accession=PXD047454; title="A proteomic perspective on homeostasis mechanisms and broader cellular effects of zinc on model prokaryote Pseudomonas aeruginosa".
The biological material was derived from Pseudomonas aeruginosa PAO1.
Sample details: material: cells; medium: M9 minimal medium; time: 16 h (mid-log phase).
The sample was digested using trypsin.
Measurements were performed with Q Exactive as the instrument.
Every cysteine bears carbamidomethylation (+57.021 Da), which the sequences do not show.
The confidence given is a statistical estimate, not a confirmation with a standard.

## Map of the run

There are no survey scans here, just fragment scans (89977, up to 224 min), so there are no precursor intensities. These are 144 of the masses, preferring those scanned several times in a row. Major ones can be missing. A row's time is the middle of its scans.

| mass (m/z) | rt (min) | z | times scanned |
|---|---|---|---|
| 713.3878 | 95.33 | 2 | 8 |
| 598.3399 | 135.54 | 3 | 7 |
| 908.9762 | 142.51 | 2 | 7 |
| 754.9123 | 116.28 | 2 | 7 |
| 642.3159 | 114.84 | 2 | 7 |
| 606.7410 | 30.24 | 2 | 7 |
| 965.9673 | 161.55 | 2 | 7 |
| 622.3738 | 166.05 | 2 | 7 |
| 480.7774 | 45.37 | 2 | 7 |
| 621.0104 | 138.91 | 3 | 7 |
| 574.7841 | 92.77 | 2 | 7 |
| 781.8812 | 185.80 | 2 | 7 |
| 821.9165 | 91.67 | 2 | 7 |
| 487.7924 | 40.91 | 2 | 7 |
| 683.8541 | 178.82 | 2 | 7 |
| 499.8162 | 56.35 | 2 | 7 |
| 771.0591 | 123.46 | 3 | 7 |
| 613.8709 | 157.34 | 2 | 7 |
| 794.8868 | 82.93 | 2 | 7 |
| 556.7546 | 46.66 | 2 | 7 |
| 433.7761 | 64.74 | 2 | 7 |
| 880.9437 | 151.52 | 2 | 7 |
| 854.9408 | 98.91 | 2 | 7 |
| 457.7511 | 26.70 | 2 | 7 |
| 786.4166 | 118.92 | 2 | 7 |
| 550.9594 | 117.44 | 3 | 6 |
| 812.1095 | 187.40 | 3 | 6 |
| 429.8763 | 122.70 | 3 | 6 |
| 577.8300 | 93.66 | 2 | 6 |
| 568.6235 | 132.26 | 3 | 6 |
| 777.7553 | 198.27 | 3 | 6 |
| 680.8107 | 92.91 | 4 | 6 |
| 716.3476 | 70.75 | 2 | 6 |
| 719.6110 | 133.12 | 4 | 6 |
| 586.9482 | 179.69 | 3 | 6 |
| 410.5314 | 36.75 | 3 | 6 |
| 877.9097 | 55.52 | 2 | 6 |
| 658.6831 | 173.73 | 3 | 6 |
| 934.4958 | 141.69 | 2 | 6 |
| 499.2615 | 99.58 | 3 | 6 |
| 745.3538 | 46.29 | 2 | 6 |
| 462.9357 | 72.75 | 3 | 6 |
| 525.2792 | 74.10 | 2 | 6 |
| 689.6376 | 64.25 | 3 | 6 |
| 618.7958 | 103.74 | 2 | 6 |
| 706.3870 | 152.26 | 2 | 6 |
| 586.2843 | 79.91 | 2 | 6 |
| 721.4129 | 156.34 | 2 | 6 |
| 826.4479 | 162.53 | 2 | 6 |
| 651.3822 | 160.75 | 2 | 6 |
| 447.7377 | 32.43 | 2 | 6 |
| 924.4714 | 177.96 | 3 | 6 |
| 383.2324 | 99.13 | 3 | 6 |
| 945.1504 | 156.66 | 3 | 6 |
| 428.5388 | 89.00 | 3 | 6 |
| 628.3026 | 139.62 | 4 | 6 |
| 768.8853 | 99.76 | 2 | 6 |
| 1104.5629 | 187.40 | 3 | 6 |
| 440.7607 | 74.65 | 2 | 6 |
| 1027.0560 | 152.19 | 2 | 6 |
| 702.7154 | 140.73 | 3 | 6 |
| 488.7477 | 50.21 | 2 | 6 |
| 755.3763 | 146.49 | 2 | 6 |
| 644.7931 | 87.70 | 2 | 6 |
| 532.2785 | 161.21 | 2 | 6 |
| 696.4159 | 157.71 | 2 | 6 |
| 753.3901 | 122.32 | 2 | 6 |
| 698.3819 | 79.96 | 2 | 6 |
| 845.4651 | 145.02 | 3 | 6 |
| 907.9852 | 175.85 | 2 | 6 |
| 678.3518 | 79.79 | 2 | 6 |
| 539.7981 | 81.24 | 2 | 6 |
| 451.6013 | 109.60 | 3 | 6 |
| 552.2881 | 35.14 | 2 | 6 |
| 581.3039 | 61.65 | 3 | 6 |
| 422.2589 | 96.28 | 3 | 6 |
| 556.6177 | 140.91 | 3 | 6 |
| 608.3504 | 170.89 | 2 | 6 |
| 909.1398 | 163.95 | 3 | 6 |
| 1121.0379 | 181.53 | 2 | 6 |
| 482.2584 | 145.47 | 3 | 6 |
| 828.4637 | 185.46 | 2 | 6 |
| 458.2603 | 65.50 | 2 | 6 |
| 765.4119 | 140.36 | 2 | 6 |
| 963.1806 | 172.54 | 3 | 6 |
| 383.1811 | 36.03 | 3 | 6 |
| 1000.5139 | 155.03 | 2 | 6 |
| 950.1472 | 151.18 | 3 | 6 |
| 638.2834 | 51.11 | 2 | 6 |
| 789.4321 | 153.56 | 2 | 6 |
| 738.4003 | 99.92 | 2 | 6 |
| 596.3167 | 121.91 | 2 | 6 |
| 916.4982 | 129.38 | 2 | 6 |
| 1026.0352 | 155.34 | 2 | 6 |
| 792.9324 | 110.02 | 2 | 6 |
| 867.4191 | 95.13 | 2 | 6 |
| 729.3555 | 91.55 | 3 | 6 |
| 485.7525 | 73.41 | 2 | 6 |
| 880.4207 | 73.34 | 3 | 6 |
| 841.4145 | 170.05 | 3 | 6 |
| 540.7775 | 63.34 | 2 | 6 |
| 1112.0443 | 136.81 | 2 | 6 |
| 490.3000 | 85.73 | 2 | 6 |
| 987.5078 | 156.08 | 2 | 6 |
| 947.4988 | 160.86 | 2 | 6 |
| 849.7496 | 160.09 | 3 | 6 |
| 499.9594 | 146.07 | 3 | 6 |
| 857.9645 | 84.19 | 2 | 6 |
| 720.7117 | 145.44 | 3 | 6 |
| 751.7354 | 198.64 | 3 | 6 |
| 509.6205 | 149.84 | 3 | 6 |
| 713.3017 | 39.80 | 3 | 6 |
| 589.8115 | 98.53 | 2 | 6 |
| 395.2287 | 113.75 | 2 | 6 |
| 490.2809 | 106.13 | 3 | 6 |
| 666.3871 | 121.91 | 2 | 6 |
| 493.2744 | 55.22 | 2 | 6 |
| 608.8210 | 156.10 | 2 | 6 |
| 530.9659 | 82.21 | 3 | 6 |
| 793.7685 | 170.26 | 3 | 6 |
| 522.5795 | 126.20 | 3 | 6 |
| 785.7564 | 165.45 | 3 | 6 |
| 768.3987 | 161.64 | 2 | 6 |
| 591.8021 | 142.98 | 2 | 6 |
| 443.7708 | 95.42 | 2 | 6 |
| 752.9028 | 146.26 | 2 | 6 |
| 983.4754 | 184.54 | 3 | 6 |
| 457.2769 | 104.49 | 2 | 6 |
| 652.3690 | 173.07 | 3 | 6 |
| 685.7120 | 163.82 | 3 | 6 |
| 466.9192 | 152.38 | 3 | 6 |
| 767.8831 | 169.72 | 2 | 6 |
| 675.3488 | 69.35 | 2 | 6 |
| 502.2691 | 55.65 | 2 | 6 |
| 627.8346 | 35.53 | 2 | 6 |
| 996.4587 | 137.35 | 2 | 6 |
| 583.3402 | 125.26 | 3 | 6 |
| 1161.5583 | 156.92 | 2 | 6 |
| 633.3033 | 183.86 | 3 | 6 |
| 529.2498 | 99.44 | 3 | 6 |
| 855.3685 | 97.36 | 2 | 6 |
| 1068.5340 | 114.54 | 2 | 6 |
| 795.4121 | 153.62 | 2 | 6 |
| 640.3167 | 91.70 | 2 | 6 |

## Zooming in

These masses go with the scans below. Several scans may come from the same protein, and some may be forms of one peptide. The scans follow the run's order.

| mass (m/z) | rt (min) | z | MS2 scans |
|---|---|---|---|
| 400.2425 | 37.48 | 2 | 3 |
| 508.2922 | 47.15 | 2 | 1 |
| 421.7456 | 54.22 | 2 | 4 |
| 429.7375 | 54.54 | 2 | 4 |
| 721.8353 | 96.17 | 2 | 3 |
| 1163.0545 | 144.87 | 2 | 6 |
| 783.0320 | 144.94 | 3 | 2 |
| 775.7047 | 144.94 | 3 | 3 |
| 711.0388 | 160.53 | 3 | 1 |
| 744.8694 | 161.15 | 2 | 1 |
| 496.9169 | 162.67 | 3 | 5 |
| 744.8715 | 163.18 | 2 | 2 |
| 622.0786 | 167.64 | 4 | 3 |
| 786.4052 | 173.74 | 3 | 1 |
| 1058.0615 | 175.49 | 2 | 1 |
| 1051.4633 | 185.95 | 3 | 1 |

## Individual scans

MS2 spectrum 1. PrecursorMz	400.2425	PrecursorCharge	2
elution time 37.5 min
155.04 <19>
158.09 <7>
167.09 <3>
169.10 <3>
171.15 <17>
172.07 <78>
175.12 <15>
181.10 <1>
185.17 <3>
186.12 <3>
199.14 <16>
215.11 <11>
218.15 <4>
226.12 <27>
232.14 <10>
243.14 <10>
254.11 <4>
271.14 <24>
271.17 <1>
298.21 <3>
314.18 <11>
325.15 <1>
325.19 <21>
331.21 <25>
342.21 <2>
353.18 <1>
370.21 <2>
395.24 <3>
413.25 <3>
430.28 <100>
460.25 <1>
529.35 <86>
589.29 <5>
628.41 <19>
Likeliest peptide: GNVVVVGR
Conf.: 99%
Peak identities:
mz,ion
155.04,b2-NH3
158.09,y1-NH3
171.15,int(VV-CO)
172.07,b2
175.12,y1
199.14,int(VV)
215.11,y2-NH3
232.14,y2
243.14,a3
254.11,b3-NH3
271.14,b3
298.21,int(VVV)
314.18,y3-NH3
331.21,y3
342.21,a4
353.18,b4-NH3
370.21,b4
413.25,y4-NH3
430.28,y4
529.35,y5
628.41,y6

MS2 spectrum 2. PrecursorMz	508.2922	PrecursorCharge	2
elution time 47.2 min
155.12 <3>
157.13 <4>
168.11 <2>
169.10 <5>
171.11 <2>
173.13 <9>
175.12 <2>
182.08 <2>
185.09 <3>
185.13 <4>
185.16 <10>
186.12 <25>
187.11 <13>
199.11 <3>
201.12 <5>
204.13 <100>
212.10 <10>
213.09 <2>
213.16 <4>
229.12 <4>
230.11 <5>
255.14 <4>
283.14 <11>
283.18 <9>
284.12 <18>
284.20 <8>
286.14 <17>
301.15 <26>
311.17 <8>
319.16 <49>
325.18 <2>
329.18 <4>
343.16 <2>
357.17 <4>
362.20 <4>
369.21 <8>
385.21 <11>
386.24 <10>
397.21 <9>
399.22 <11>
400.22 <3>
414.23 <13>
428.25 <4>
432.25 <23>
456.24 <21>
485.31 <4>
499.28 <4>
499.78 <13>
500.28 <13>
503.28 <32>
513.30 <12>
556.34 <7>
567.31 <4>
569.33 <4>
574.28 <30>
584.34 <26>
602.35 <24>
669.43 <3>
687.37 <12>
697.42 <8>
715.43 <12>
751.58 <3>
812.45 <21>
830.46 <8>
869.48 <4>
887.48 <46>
Likeliest peptide: KGDIVAIDGK
Conf.: 99%
Peak identities:
mz,ion
157.13,int(AI-CO)
168.11,b2-H2O
169.10,b2-NH3
171.11,int(VA)
185.13,int(AI)
185.16,int(IV-CO)
186.12,b2
187.11,y2-NH3
201.12,int(DI-CO)
204.13,y2
213.16,int(IV)
229.12,int(DI)
283.14,b3-H2O
284.12,b3-NH3
284.20,int(IVA)
286.14,int(GDI)
301.15,b3
319.16,y3
357.17,int(AIDG)
385.21,int(GDIV)
386.24,a4
397.21,b4-NH3
399.22,int(DIVA)
414.23,b4
432.25,y4
485.31,a5
499.78,p-NH3 2+
500.28,p-NH3 2+ isotope
503.28,y5
513.30,b5
556.34,a6
567.31,b6-NH3
584.34,b6
602.35,y6
669.43,a7
697.42,b7
715.43,y7
812.45,b8
830.46,y8
869.48,b9
887.48,y9

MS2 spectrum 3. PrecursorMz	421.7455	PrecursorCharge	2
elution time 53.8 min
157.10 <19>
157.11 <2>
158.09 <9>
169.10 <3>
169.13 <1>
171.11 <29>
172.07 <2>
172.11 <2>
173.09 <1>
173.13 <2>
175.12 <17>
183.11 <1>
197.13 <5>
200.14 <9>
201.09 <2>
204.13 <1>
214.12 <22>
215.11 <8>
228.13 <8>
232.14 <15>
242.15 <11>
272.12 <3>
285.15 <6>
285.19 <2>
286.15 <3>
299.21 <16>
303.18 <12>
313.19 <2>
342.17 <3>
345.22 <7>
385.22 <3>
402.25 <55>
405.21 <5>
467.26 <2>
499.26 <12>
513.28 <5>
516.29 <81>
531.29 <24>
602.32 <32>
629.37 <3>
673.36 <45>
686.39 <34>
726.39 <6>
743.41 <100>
Likeliest peptide: VGGINGIGR
Conf.: 99%
Peak identities:
mz,ion
157.10,b2
157.11,y1-H2O
158.09,y1-NH3
171.11,int(GI)
172.07,int(NG)
175.12,y1
200.14,int(IN-CO)
214.12,b3
215.11,y2-NH3
228.13,int(IN)
232.14,y2
285.15,int(GIN)
342.17,int(GGIN)
345.22,y3
385.22,y4-NH3
402.25,y4
499.26,y5-NH3
516.29,y5
629.37,y6
686.39,y7
726.39,y8-NH3
743.41,y8

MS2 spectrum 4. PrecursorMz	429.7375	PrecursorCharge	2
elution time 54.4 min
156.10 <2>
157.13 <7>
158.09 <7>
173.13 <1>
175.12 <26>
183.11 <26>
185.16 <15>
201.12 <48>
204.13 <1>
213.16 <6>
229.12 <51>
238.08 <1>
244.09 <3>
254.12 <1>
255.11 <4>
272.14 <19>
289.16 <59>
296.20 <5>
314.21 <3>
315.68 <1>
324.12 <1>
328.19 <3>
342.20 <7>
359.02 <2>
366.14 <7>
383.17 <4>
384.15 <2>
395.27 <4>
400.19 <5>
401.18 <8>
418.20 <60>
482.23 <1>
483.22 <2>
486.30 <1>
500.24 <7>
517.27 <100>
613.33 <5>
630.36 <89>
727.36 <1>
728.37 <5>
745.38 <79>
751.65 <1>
Likeliest peptide: LDIVENR
Conf.: 99%
Peak identities:
mz,ion
158.09,y1-NH3
175.12,y1
185.16,int(IV-CO)
201.12,a2
213.16,int(IV)
229.12,b2
244.09,int(EN)
272.14,y2-NH3
289.16,y2
314.21,a3
315.68,y5 2+
328.19,int(DIV)
342.20,b3
400.19,y3-H2O
401.18,y3-NH3
418.20,y3
500.24,y4-NH3
517.27,y4
613.33,y5-NH3
630.36,y5
745.38,y6

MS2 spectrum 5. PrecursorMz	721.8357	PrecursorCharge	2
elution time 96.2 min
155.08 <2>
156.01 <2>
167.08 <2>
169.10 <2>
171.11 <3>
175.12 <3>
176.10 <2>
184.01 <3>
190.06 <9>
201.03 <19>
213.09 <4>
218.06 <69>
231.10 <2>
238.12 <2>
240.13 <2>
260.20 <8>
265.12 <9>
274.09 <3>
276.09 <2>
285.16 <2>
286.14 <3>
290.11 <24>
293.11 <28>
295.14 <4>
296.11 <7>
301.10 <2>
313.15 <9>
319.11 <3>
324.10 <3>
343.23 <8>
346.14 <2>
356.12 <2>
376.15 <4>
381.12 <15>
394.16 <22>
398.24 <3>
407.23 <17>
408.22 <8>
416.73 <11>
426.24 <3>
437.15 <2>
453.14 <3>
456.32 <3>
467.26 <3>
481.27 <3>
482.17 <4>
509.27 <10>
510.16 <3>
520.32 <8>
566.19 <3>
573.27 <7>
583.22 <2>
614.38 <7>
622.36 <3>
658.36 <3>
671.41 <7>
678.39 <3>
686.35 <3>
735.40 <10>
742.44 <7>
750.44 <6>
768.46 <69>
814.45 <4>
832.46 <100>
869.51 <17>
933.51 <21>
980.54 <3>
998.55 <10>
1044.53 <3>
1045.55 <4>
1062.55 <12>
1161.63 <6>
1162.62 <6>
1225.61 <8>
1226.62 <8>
Likeliest peptide: GCYETPGGTIM[Oxidation]LK
Conf.: 99%
Peak identities:
mz,ion
155.08,int(PG)
190.06,a2
213.09,int(ET-H2O)
218.06,b2
231.10,int(ET)
260.20,y2
265.12,int(YE-CO)
293.11,int(YE)
296.11,int(CY-CO)
313.15,int(TPGG)
324.10,int(CY)
343.23,y3-CH4SO
376.15,int(YET-H2O)
381.12,b3
394.16,int(YET)
407.23,y3
408.22,y8-NH3 2+
416.73,y8 2+
426.24,int(PGGTI)
453.14,int(CYE)
456.32,y4-CH4SO
467.26,y9 2+
482.17,a4
510.16,b4
520.32,y4
573.27,int(PGGTIM[Oxidation])
614.38,y6-CH4SO
671.41,y7-CH4SO
678.39,y6
735.40,y7
768.46,y8-CH4SO
814.45,y8-H2O
832.46,y8
869.51,y9-CH4SO
933.51,y9
998.55,y10-CH4SO
1062.55,y10
1225.61,y11

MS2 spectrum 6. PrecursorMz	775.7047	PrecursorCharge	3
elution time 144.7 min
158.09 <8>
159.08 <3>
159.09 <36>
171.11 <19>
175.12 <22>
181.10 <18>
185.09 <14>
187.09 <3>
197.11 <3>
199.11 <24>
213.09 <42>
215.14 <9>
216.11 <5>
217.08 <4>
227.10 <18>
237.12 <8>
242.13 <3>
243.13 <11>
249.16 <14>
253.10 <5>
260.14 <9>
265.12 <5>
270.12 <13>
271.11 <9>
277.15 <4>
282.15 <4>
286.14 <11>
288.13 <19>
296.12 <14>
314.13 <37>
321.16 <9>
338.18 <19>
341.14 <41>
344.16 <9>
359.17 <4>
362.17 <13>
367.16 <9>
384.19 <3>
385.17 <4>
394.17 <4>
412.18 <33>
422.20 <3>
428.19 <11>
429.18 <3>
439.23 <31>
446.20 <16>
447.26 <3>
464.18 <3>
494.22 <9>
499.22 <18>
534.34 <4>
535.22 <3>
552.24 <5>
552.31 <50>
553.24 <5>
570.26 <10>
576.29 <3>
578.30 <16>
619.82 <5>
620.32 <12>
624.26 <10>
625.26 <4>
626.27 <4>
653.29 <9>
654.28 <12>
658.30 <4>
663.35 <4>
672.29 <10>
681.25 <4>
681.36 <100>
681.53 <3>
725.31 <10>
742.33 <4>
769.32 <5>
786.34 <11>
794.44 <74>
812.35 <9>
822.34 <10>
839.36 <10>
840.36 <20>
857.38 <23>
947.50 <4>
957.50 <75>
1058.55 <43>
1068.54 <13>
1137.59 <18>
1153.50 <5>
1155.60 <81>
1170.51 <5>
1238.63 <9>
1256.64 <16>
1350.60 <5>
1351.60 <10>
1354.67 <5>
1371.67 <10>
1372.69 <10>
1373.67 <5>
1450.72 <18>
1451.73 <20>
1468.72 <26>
Likeliest peptide: WTASPENAPDTPTYIELTYR
Conf.: 99%
Peak identities:
mz,ion
158.09,y1-NH3
159.09,W immonium
171.11,int(TP-CO)
175.12,y1
181.10,int(TP-H2O)
185.09,int(SP)
199.11,int(TP)
213.09,int(PD)
215.14,int(LT)
217.08,int(DT)
227.10,int(PE)
237.12,int(TY-CO)
243.13,int(IE)
249.16,int(YI-CO)
260.14,a2
265.12,int(TY)
270.12,b2-H2O
277.15,int(YI)
288.13,b2
296.12,int(SPE-H2O)
314.13,int(SPE)
321.16,y2-NH3
338.18,y2
341.14,int(PEN)
344.16,int(PTY-H2O)
359.17,b3
362.17,int(PTY)
412.18,int(PENA)
422.20,y3-NH3
439.23,y3
446.20,b4
552.31,y4
578.30,y9 2+
619.82,y10-H2O 2+
620.32,y10-NH3 2+
624.26,int(PENAPD)
654.28,b6-H2O
663.35,y5-H2O
672.29,b6
681.36,y5
769.32,b7-NH3
786.34,b7
794.44,y6
839.36,b8-H2O
857.38,b8
957.50,y7
1058.55,y8
1137.59,y9-H2O
1155.60,y9
1170.51,b11
1238.63,y10-H2O
1256.64,y10
1350.60,b13-H2O
1371.67,y11
1450.72,y12-H2O
1451.73,y12-H2O isotope
1468.72,y12

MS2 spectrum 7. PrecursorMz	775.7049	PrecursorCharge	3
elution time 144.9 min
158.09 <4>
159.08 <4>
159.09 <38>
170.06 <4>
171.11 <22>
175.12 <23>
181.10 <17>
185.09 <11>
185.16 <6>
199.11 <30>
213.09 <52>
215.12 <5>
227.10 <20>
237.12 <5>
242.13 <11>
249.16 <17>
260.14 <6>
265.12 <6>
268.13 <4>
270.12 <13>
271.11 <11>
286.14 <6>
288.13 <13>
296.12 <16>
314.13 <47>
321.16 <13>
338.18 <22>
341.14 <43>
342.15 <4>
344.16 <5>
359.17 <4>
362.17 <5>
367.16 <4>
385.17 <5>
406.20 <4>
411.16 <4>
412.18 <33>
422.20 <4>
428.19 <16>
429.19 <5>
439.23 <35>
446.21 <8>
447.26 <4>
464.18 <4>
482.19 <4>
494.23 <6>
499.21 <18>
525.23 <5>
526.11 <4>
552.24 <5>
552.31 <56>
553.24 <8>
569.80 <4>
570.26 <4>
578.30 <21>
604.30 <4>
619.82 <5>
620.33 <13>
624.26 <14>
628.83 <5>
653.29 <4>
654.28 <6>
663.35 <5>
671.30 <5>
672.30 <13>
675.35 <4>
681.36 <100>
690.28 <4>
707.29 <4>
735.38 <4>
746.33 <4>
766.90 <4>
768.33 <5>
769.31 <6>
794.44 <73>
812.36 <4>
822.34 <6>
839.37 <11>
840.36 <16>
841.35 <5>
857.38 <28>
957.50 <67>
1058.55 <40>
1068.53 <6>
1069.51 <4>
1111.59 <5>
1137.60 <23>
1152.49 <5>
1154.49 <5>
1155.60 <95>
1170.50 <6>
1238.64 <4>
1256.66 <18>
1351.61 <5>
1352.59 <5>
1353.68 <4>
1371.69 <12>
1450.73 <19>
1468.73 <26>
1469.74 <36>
The same precursor as scan 6 and at about the same time. The peaks in common include that scan's y6, y7, y8, y9, y9 2+, y10, y11 and y12.
Likeliest peptide: WTASPENAPDTPTYIELTYR
Conf.: 99%
Peak identities:
mz,ion
158.09,y1-NH3
159.09,W immonium
171.11,int(TP-CO)
175.12,y1
181.10,int(TP-H2O)
185.09,int(SP)
199.11,int(TP)
213.09,int(PD)
227.10,int(PE)
237.12,int(TY-CO)
260.14,a2
265.12,int(TY)
270.12,b2-H2O
288.13,b2
296.12,int(SPE-H2O)
314.13,int(SPE)
321.16,y2-NH3
338.18,y2
341.14,int(PEN)
344.16,int(PTY-H2O)
359.17,b3
362.17,int(PTY)
385.17,int(ASPE)
412.18,int(PENA)
422.20,y3-NH3
428.19,b4-H2O
439.23,y3
446.21,b4
552.31,y4
578.30,y9 2+
604.30,int(PTYIE)
619.82,y10-H2O 2+
624.26,int(PENAPD)
628.83,y10 2+
654.28,b6-H2O
663.35,y5-H2O
672.30,b6
681.36,y5
768.33,b7-H2O
769.31,b7-NH3
794.44,y6
839.37,b8-H2O
840.36,b8-NH3
857.38,b8
957.50,y7
1058.55,y8
1137.60,y9-H2O
1152.49,b11-H2O
1155.60,y9
1170.50,b11
1238.64,y10-H2O
1256.66,y10
1353.68,y11-H2O
1371.69,y11
1450.73,y12-H2O
1468.73,y12
1469.74,y12 isotope

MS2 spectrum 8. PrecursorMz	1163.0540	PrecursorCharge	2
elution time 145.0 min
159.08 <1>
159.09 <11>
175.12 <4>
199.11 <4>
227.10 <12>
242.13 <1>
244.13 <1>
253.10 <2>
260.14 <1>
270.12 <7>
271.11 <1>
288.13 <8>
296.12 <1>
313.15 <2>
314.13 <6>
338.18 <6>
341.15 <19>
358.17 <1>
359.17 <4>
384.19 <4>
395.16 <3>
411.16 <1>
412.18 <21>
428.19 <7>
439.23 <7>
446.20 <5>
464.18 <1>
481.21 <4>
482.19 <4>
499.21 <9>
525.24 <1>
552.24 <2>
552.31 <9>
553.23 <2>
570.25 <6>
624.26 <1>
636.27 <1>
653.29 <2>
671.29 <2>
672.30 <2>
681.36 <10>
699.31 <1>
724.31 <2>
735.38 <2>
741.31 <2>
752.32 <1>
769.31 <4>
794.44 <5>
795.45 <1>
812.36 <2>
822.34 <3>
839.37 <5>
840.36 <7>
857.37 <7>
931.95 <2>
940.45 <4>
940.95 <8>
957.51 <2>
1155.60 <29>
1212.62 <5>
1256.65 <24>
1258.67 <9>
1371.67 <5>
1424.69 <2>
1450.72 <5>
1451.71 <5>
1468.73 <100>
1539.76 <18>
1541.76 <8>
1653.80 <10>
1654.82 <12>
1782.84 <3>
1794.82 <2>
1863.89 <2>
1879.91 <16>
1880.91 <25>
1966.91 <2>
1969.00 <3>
The same neutral mass as scan 7, at another charge and at about the same time. The peaks in common include that scan's y4, y5, y6, y7, y9, y10, y11 and y12.
Likeliest peptide: WTASPENAPDTPTYIELTYR
Conf.: 99%
Peak identities:
mz,ion
159.09,W immonium
175.12,y1
199.11,int(TP)
227.10,int(PE)
260.14,a2
270.12,b2-H2O
288.13,b2
296.12,int(SPE-H2O)
314.13,int(SPE)
338.18,y2
341.15,int(PEN)
359.17,b3
412.18,int(PENA)
428.19,b4-H2O
439.23,y3
446.20,b4
525.24,b5-H2O
552.31,y4
624.26,int(PENAPD)
672.30,b6
681.36,y5
769.31,b7-NH3
794.44,y6
839.37,b8-H2O
840.36,b8-NH3
857.37,b8
931.95,y16-NH3 2+
940.45,y16 2+
940.95,y16 2+ isotope
957.51,y7
1155.60,y9
1256.65,y10
1371.67,y11
1450.72,y12-H2O
1451.71,y12-NH3
1468.73,y12
1539.76,y13
1653.80,y14
1782.84,y15
1879.91,y16
1880.91,y16 isotope
1966.91,y17

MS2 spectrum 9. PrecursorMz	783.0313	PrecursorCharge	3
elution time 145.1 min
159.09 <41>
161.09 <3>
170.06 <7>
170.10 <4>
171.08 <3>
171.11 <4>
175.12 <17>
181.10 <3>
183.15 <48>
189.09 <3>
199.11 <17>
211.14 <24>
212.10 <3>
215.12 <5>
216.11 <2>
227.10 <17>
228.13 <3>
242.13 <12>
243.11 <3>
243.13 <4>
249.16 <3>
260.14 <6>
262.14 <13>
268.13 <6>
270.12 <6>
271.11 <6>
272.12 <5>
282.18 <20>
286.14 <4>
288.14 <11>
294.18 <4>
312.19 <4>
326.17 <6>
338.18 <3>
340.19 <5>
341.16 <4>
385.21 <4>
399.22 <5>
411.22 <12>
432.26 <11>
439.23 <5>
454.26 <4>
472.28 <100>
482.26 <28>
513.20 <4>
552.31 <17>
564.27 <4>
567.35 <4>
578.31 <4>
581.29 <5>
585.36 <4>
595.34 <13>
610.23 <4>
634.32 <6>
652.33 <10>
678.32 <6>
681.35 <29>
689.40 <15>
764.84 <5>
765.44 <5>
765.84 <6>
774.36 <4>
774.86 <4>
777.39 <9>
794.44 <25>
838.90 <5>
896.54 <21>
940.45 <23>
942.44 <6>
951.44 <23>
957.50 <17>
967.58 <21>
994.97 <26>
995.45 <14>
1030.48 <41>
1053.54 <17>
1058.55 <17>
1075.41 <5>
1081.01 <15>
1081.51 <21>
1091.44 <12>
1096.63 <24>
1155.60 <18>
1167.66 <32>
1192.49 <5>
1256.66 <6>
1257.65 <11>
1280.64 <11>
Against scan 8, the neutral mass is about 21.98 Da heavier. Recurring here: that scan's y2, y3, y4, y5, y6, y7, y9 and y10. Shifted by that mass, divided by the ion's charge: scan 8's y16 2+ to 951.44.
Likeliest peptide: WTASPENAPDTPTYIELTYR with a sodium ion in place of a proton (+21.982 Da) (unlocalised)
Conf.: 90%
Peak identities:
mz,ion
159.09,W immonium
175.12,y1
260.14,a2
270.12,b2-H2O
288.14,b2
338.18,y2
341.16,b3-H2O
439.23,y3
552.31,y4
578.31,y9 2+
681.35,y5
794.44,y6
942.44,y16-H2O 2+
951.44,y16 2+
957.50,y7
994.97,y17 2+
1030.48,y18 2+
1058.55,y8
1081.01,y19 2+
1081.51,y19 2+ isotope
1091.44,b10
1155.60,y9
1192.49,b11
1256.66,y10

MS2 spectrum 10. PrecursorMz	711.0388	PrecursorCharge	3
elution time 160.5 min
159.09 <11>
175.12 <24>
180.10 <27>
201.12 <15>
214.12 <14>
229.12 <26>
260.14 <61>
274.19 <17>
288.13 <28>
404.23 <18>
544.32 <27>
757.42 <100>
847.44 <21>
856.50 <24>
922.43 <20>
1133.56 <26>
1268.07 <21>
Likeliest peptide: LMLQQM[Oxidation]IDASQVNVNGVVR
Conf.: 50%
Also possible: LM[Oxidation]LQQMIDASQVNVNGVVR (40%)
Localization is not certain.
Peak identities (top candidate):
mz,ion
175.12,y1
274.19,y2
544.32,y5
757.42,y7
856.50,y8

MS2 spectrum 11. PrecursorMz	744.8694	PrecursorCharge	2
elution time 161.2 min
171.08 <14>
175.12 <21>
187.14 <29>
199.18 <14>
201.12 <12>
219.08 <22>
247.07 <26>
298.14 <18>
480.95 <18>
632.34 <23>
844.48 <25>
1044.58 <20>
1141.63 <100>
Likeliest peptide: DMTPAEVLTELNR
Conf.: 99%
Peak identities:
mz,ion
175.12,y1
219.08,a2
247.07,b2
298.14,int(PAE)
632.34,y5
844.48,y7
1044.58,y9
1141.63,y10

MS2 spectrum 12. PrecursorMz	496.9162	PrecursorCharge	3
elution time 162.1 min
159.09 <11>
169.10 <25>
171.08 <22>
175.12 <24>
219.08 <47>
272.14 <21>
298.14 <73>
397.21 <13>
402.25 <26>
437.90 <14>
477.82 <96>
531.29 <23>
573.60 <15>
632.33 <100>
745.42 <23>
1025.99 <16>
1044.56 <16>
The same neutral mass as scan 11, at another charge. Recurring here: scan 11's y1, y5 and y9.
Likeliest peptide: DMTPAEVLTELNR
Conf.: 99%
Peak identities:
mz,ion
169.10,int(PA)
175.12,y1
219.08,a2
272.14,y2-NH3
298.14,int(PAE)
397.21,int(PAEV)
402.25,y3
531.29,y4
632.33,y5
745.42,y6
1044.56,y9

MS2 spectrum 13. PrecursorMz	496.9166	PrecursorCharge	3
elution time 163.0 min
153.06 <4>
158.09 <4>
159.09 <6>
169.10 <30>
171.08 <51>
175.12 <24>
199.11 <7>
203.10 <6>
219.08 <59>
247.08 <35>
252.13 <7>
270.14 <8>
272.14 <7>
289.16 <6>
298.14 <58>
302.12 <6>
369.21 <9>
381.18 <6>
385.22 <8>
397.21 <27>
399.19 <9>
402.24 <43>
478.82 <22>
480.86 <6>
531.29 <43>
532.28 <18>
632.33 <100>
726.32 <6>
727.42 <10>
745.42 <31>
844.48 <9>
Same precursor as scan 12. The peaks in common include scan 12's y1, y3, y4, y5 and y6.
Likeliest peptide: DMTPAEVLTELNR
Conf.: 99%
Peak identities:
mz,ion
158.09,y1-NH3
169.10,int(PA)
175.12,y1
199.11,int(TP)
219.08,a2
247.08,b2
252.13,int(TPA-H2O)
270.14,int(TPA)
272.14,y2-NH3
289.16,y2
298.14,int(PAE)
385.22,y3-NH3
397.21,int(PAEV)
399.19,int(TPAE)
402.24,y3
531.29,y4
632.33,y5
726.32,b7-H2O
727.42,y6-H2O
745.42,y6
844.48,y7

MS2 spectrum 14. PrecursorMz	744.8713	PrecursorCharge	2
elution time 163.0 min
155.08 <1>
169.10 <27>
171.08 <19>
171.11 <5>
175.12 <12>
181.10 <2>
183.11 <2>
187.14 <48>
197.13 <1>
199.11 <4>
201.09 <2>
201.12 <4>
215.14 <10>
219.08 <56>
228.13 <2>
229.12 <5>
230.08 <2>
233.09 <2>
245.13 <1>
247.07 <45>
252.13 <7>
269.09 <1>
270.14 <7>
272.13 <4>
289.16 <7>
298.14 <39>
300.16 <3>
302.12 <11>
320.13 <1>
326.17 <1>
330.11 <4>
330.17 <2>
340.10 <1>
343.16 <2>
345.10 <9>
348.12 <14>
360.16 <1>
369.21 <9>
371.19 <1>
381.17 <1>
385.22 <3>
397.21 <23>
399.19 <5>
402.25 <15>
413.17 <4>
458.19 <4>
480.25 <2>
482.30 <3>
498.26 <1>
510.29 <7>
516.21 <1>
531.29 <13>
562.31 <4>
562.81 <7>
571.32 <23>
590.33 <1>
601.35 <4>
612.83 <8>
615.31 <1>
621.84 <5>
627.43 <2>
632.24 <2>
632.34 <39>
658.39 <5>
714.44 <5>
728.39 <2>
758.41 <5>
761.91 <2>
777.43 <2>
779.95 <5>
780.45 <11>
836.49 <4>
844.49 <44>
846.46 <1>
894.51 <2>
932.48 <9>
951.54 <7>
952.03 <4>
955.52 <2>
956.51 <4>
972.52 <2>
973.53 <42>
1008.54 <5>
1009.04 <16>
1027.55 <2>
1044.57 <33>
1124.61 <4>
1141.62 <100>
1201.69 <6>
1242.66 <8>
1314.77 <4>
Same neutral mass as scan 13, at another charge and at about the same time. Shared peaks include that scan's b2, y1, y2, y3, y4, y5 and y7.
Likeliest peptide: DMTPAEVLTELNR
Conf.: 99%
Peak identities:
mz,ion
169.10,int(PA)
171.11,int(TP-CO)
175.12,y1
181.10,int(TP-H2O)
187.14,int(LT-CO)
197.13,int(LT-H2O)
199.11,int(TP)
201.09,int(AE)
201.12,int(EV-CO)
215.14,int(LT)
219.08,a2
228.13,int(LN)
229.12,int(EV)
233.09,int(MT)
247.07,b2
252.13,int(TPA-H2O)
270.14,int(TPA)
272.13,y2-NH3
289.16,y2
298.14,int(PAE)
300.16,int(AEV)
320.13,a3
330.11,b3-H2O
348.12,b3
385.22,y3-NH3
397.21,int(PAEV)
399.19,int(TPAE)
402.25,y3
510.29,int(PAEVL)
516.21,b5
531.29,y4
562.31,y10-H2O 2+
562.81,y10-NH3 2+
571.32,y10 2+
612.83,y11-H2O 2+
615.31,y5-NH3
621.84,y11 2+
632.34,y5
728.39,y6-NH3
844.49,y7
955.52,y8-H2O
956.51,y8-NH3
973.53,y8
1027.55,y9-NH3
1044.57,y9
1141.62,y10
1242.66,y11

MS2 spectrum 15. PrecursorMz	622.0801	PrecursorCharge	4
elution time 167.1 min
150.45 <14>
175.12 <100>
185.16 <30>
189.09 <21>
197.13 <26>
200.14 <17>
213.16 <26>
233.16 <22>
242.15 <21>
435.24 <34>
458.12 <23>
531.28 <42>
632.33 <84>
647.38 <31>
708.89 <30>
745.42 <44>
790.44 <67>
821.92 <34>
Compared with scan 14, the neutral mass is about 996.56 Da heavier. Recurring here: scan 14's y1, y4 and y5.
Likeliest peptide: KGDIVAIDGKDMTPAEVLTELNR
Conf.: 60%
Also possible: something else (40%)
Peak identities:
mz,ion
175.12,y1
185.16,int(IV-CO)
213.16,int(IV)
435.24,b9 2+
531.28,y4
632.33,y5
745.42,y6

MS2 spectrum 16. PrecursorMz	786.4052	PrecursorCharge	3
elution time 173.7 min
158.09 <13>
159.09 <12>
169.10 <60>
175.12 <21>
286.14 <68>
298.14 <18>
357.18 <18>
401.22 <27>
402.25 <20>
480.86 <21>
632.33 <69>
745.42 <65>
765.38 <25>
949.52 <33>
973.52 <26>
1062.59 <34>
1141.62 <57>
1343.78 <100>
Against scan 14, this peptide measures about 868.47 Da heavier. Recurring here: scan 14's y1, y3, y5, y8 and y10.
Likeliest peptide: GDIVAIDGKDMTPAEVLTELNR
Conf.: 90%
Peak identities:
mz,ion
158.09,y1-NH3
169.10,int(PA)
175.12,y1
286.14,b3
298.14,int(PAE)
357.18,int(ELN)
402.25,y3
632.33,y5
745.42,y6
973.52,y8
1141.62,y10

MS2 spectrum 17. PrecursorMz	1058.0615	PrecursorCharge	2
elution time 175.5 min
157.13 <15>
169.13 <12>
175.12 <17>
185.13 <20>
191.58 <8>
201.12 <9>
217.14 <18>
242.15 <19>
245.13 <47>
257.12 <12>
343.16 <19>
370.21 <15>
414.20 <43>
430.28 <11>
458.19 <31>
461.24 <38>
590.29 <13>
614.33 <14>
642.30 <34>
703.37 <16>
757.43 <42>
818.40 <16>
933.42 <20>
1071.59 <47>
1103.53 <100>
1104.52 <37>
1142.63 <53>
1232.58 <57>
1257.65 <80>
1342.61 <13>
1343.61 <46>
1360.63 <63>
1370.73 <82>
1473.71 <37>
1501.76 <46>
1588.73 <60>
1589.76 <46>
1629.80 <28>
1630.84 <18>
Likeliest peptide: LMLQQMIDASQVNVNGVVR
Conf.: 90%
Peak identities:
mz,ion
175.12,y1
217.14,a2
245.13,b2
370.21,int(LQQ)
430.28,y4
614.33,b5
757.43,y7
1071.59,y10
1142.63,y11
1257.65,y12
1370.73,y13
1501.76,y14
Likely co-fragmented peptide: ALNDLDIQEGLDDLEGSAAR/2 at m/z 1058.01, with b2 185.13, b4 414.20, y5 461.24, b6 642.30, y7 703.37, y8 818.40, y9 933.42, y11 1103.53, y12 1232.58, y13 1360.63, y14 1473.71

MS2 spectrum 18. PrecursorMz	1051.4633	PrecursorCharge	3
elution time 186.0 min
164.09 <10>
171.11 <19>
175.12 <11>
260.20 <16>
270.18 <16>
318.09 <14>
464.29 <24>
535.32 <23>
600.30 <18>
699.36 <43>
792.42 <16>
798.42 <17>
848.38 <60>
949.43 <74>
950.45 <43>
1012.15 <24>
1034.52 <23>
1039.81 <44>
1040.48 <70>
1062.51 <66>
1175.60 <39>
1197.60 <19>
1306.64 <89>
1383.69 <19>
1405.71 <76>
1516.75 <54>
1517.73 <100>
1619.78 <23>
Likeliest peptide: SDDSLFDANIATFEEDGGAYNQADAAGFIK
Conf.: 60%
Also possible: something else (40%)
Peak identities:
mz,ion
260.20,y2
318.09,b3
464.29,y4
535.32,y5
792.42,y8
1034.52,y10

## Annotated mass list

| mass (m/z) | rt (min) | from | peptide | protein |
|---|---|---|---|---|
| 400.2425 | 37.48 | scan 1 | GNVVVVGR | argG |
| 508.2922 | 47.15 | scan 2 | KGDIVAIDGK | argG |
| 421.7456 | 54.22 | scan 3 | VGGINGIGR | argG |
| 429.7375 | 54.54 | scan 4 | LDIVENR | argG |
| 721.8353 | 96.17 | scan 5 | GCYETPGGTIM[Oxidation]LK | argG |
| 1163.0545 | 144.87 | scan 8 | WTASPENAPDTPTYIELTYR | argG |
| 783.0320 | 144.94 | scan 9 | WTASPENAPDTPTYIELTYR with a sodium ion in place of a proton (+21.982 Da); the site is not settled | argG |
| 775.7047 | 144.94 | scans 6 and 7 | WTASPENAPDTPTYIELTYR | argG |
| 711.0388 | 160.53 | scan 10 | LMLQQM[Oxidation]IDASQVNVNGVVR (site uncertain) | argG |
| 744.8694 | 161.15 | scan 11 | DMTPAEVLTELNR | argG |
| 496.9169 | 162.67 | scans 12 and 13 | DMTPAEVLTELNR | argG |
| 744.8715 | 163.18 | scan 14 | DMTPAEVLTELNR | argG |
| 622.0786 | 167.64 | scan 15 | KGDIVAIDGKDMTPAEVLTELNR (uncertain) | argG, if the peptide is right |
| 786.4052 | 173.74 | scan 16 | GDIVAIDGKDMTPAEVLTELNR | argG |
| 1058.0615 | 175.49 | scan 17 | LMLQQMIDASQVNVNGVVR | argG |
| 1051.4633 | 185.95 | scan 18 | SDDSLFDANIATFEEDGGAYNQADAAGFIK (uncertain) | argG, if the peptide is right |

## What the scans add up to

- Scans 1, 2, 3, 4, 5, 6, 7, 8, 9, 10, 11, 12, 13, 14, 16 and 17: 9 peptides of Argininosuccinate synthase (argG, Q9HY84). These scans cover residues 208-266, 274-286, 326-344 and 350-357 of its 405 residues. Scans 15 and 18 may belong here too.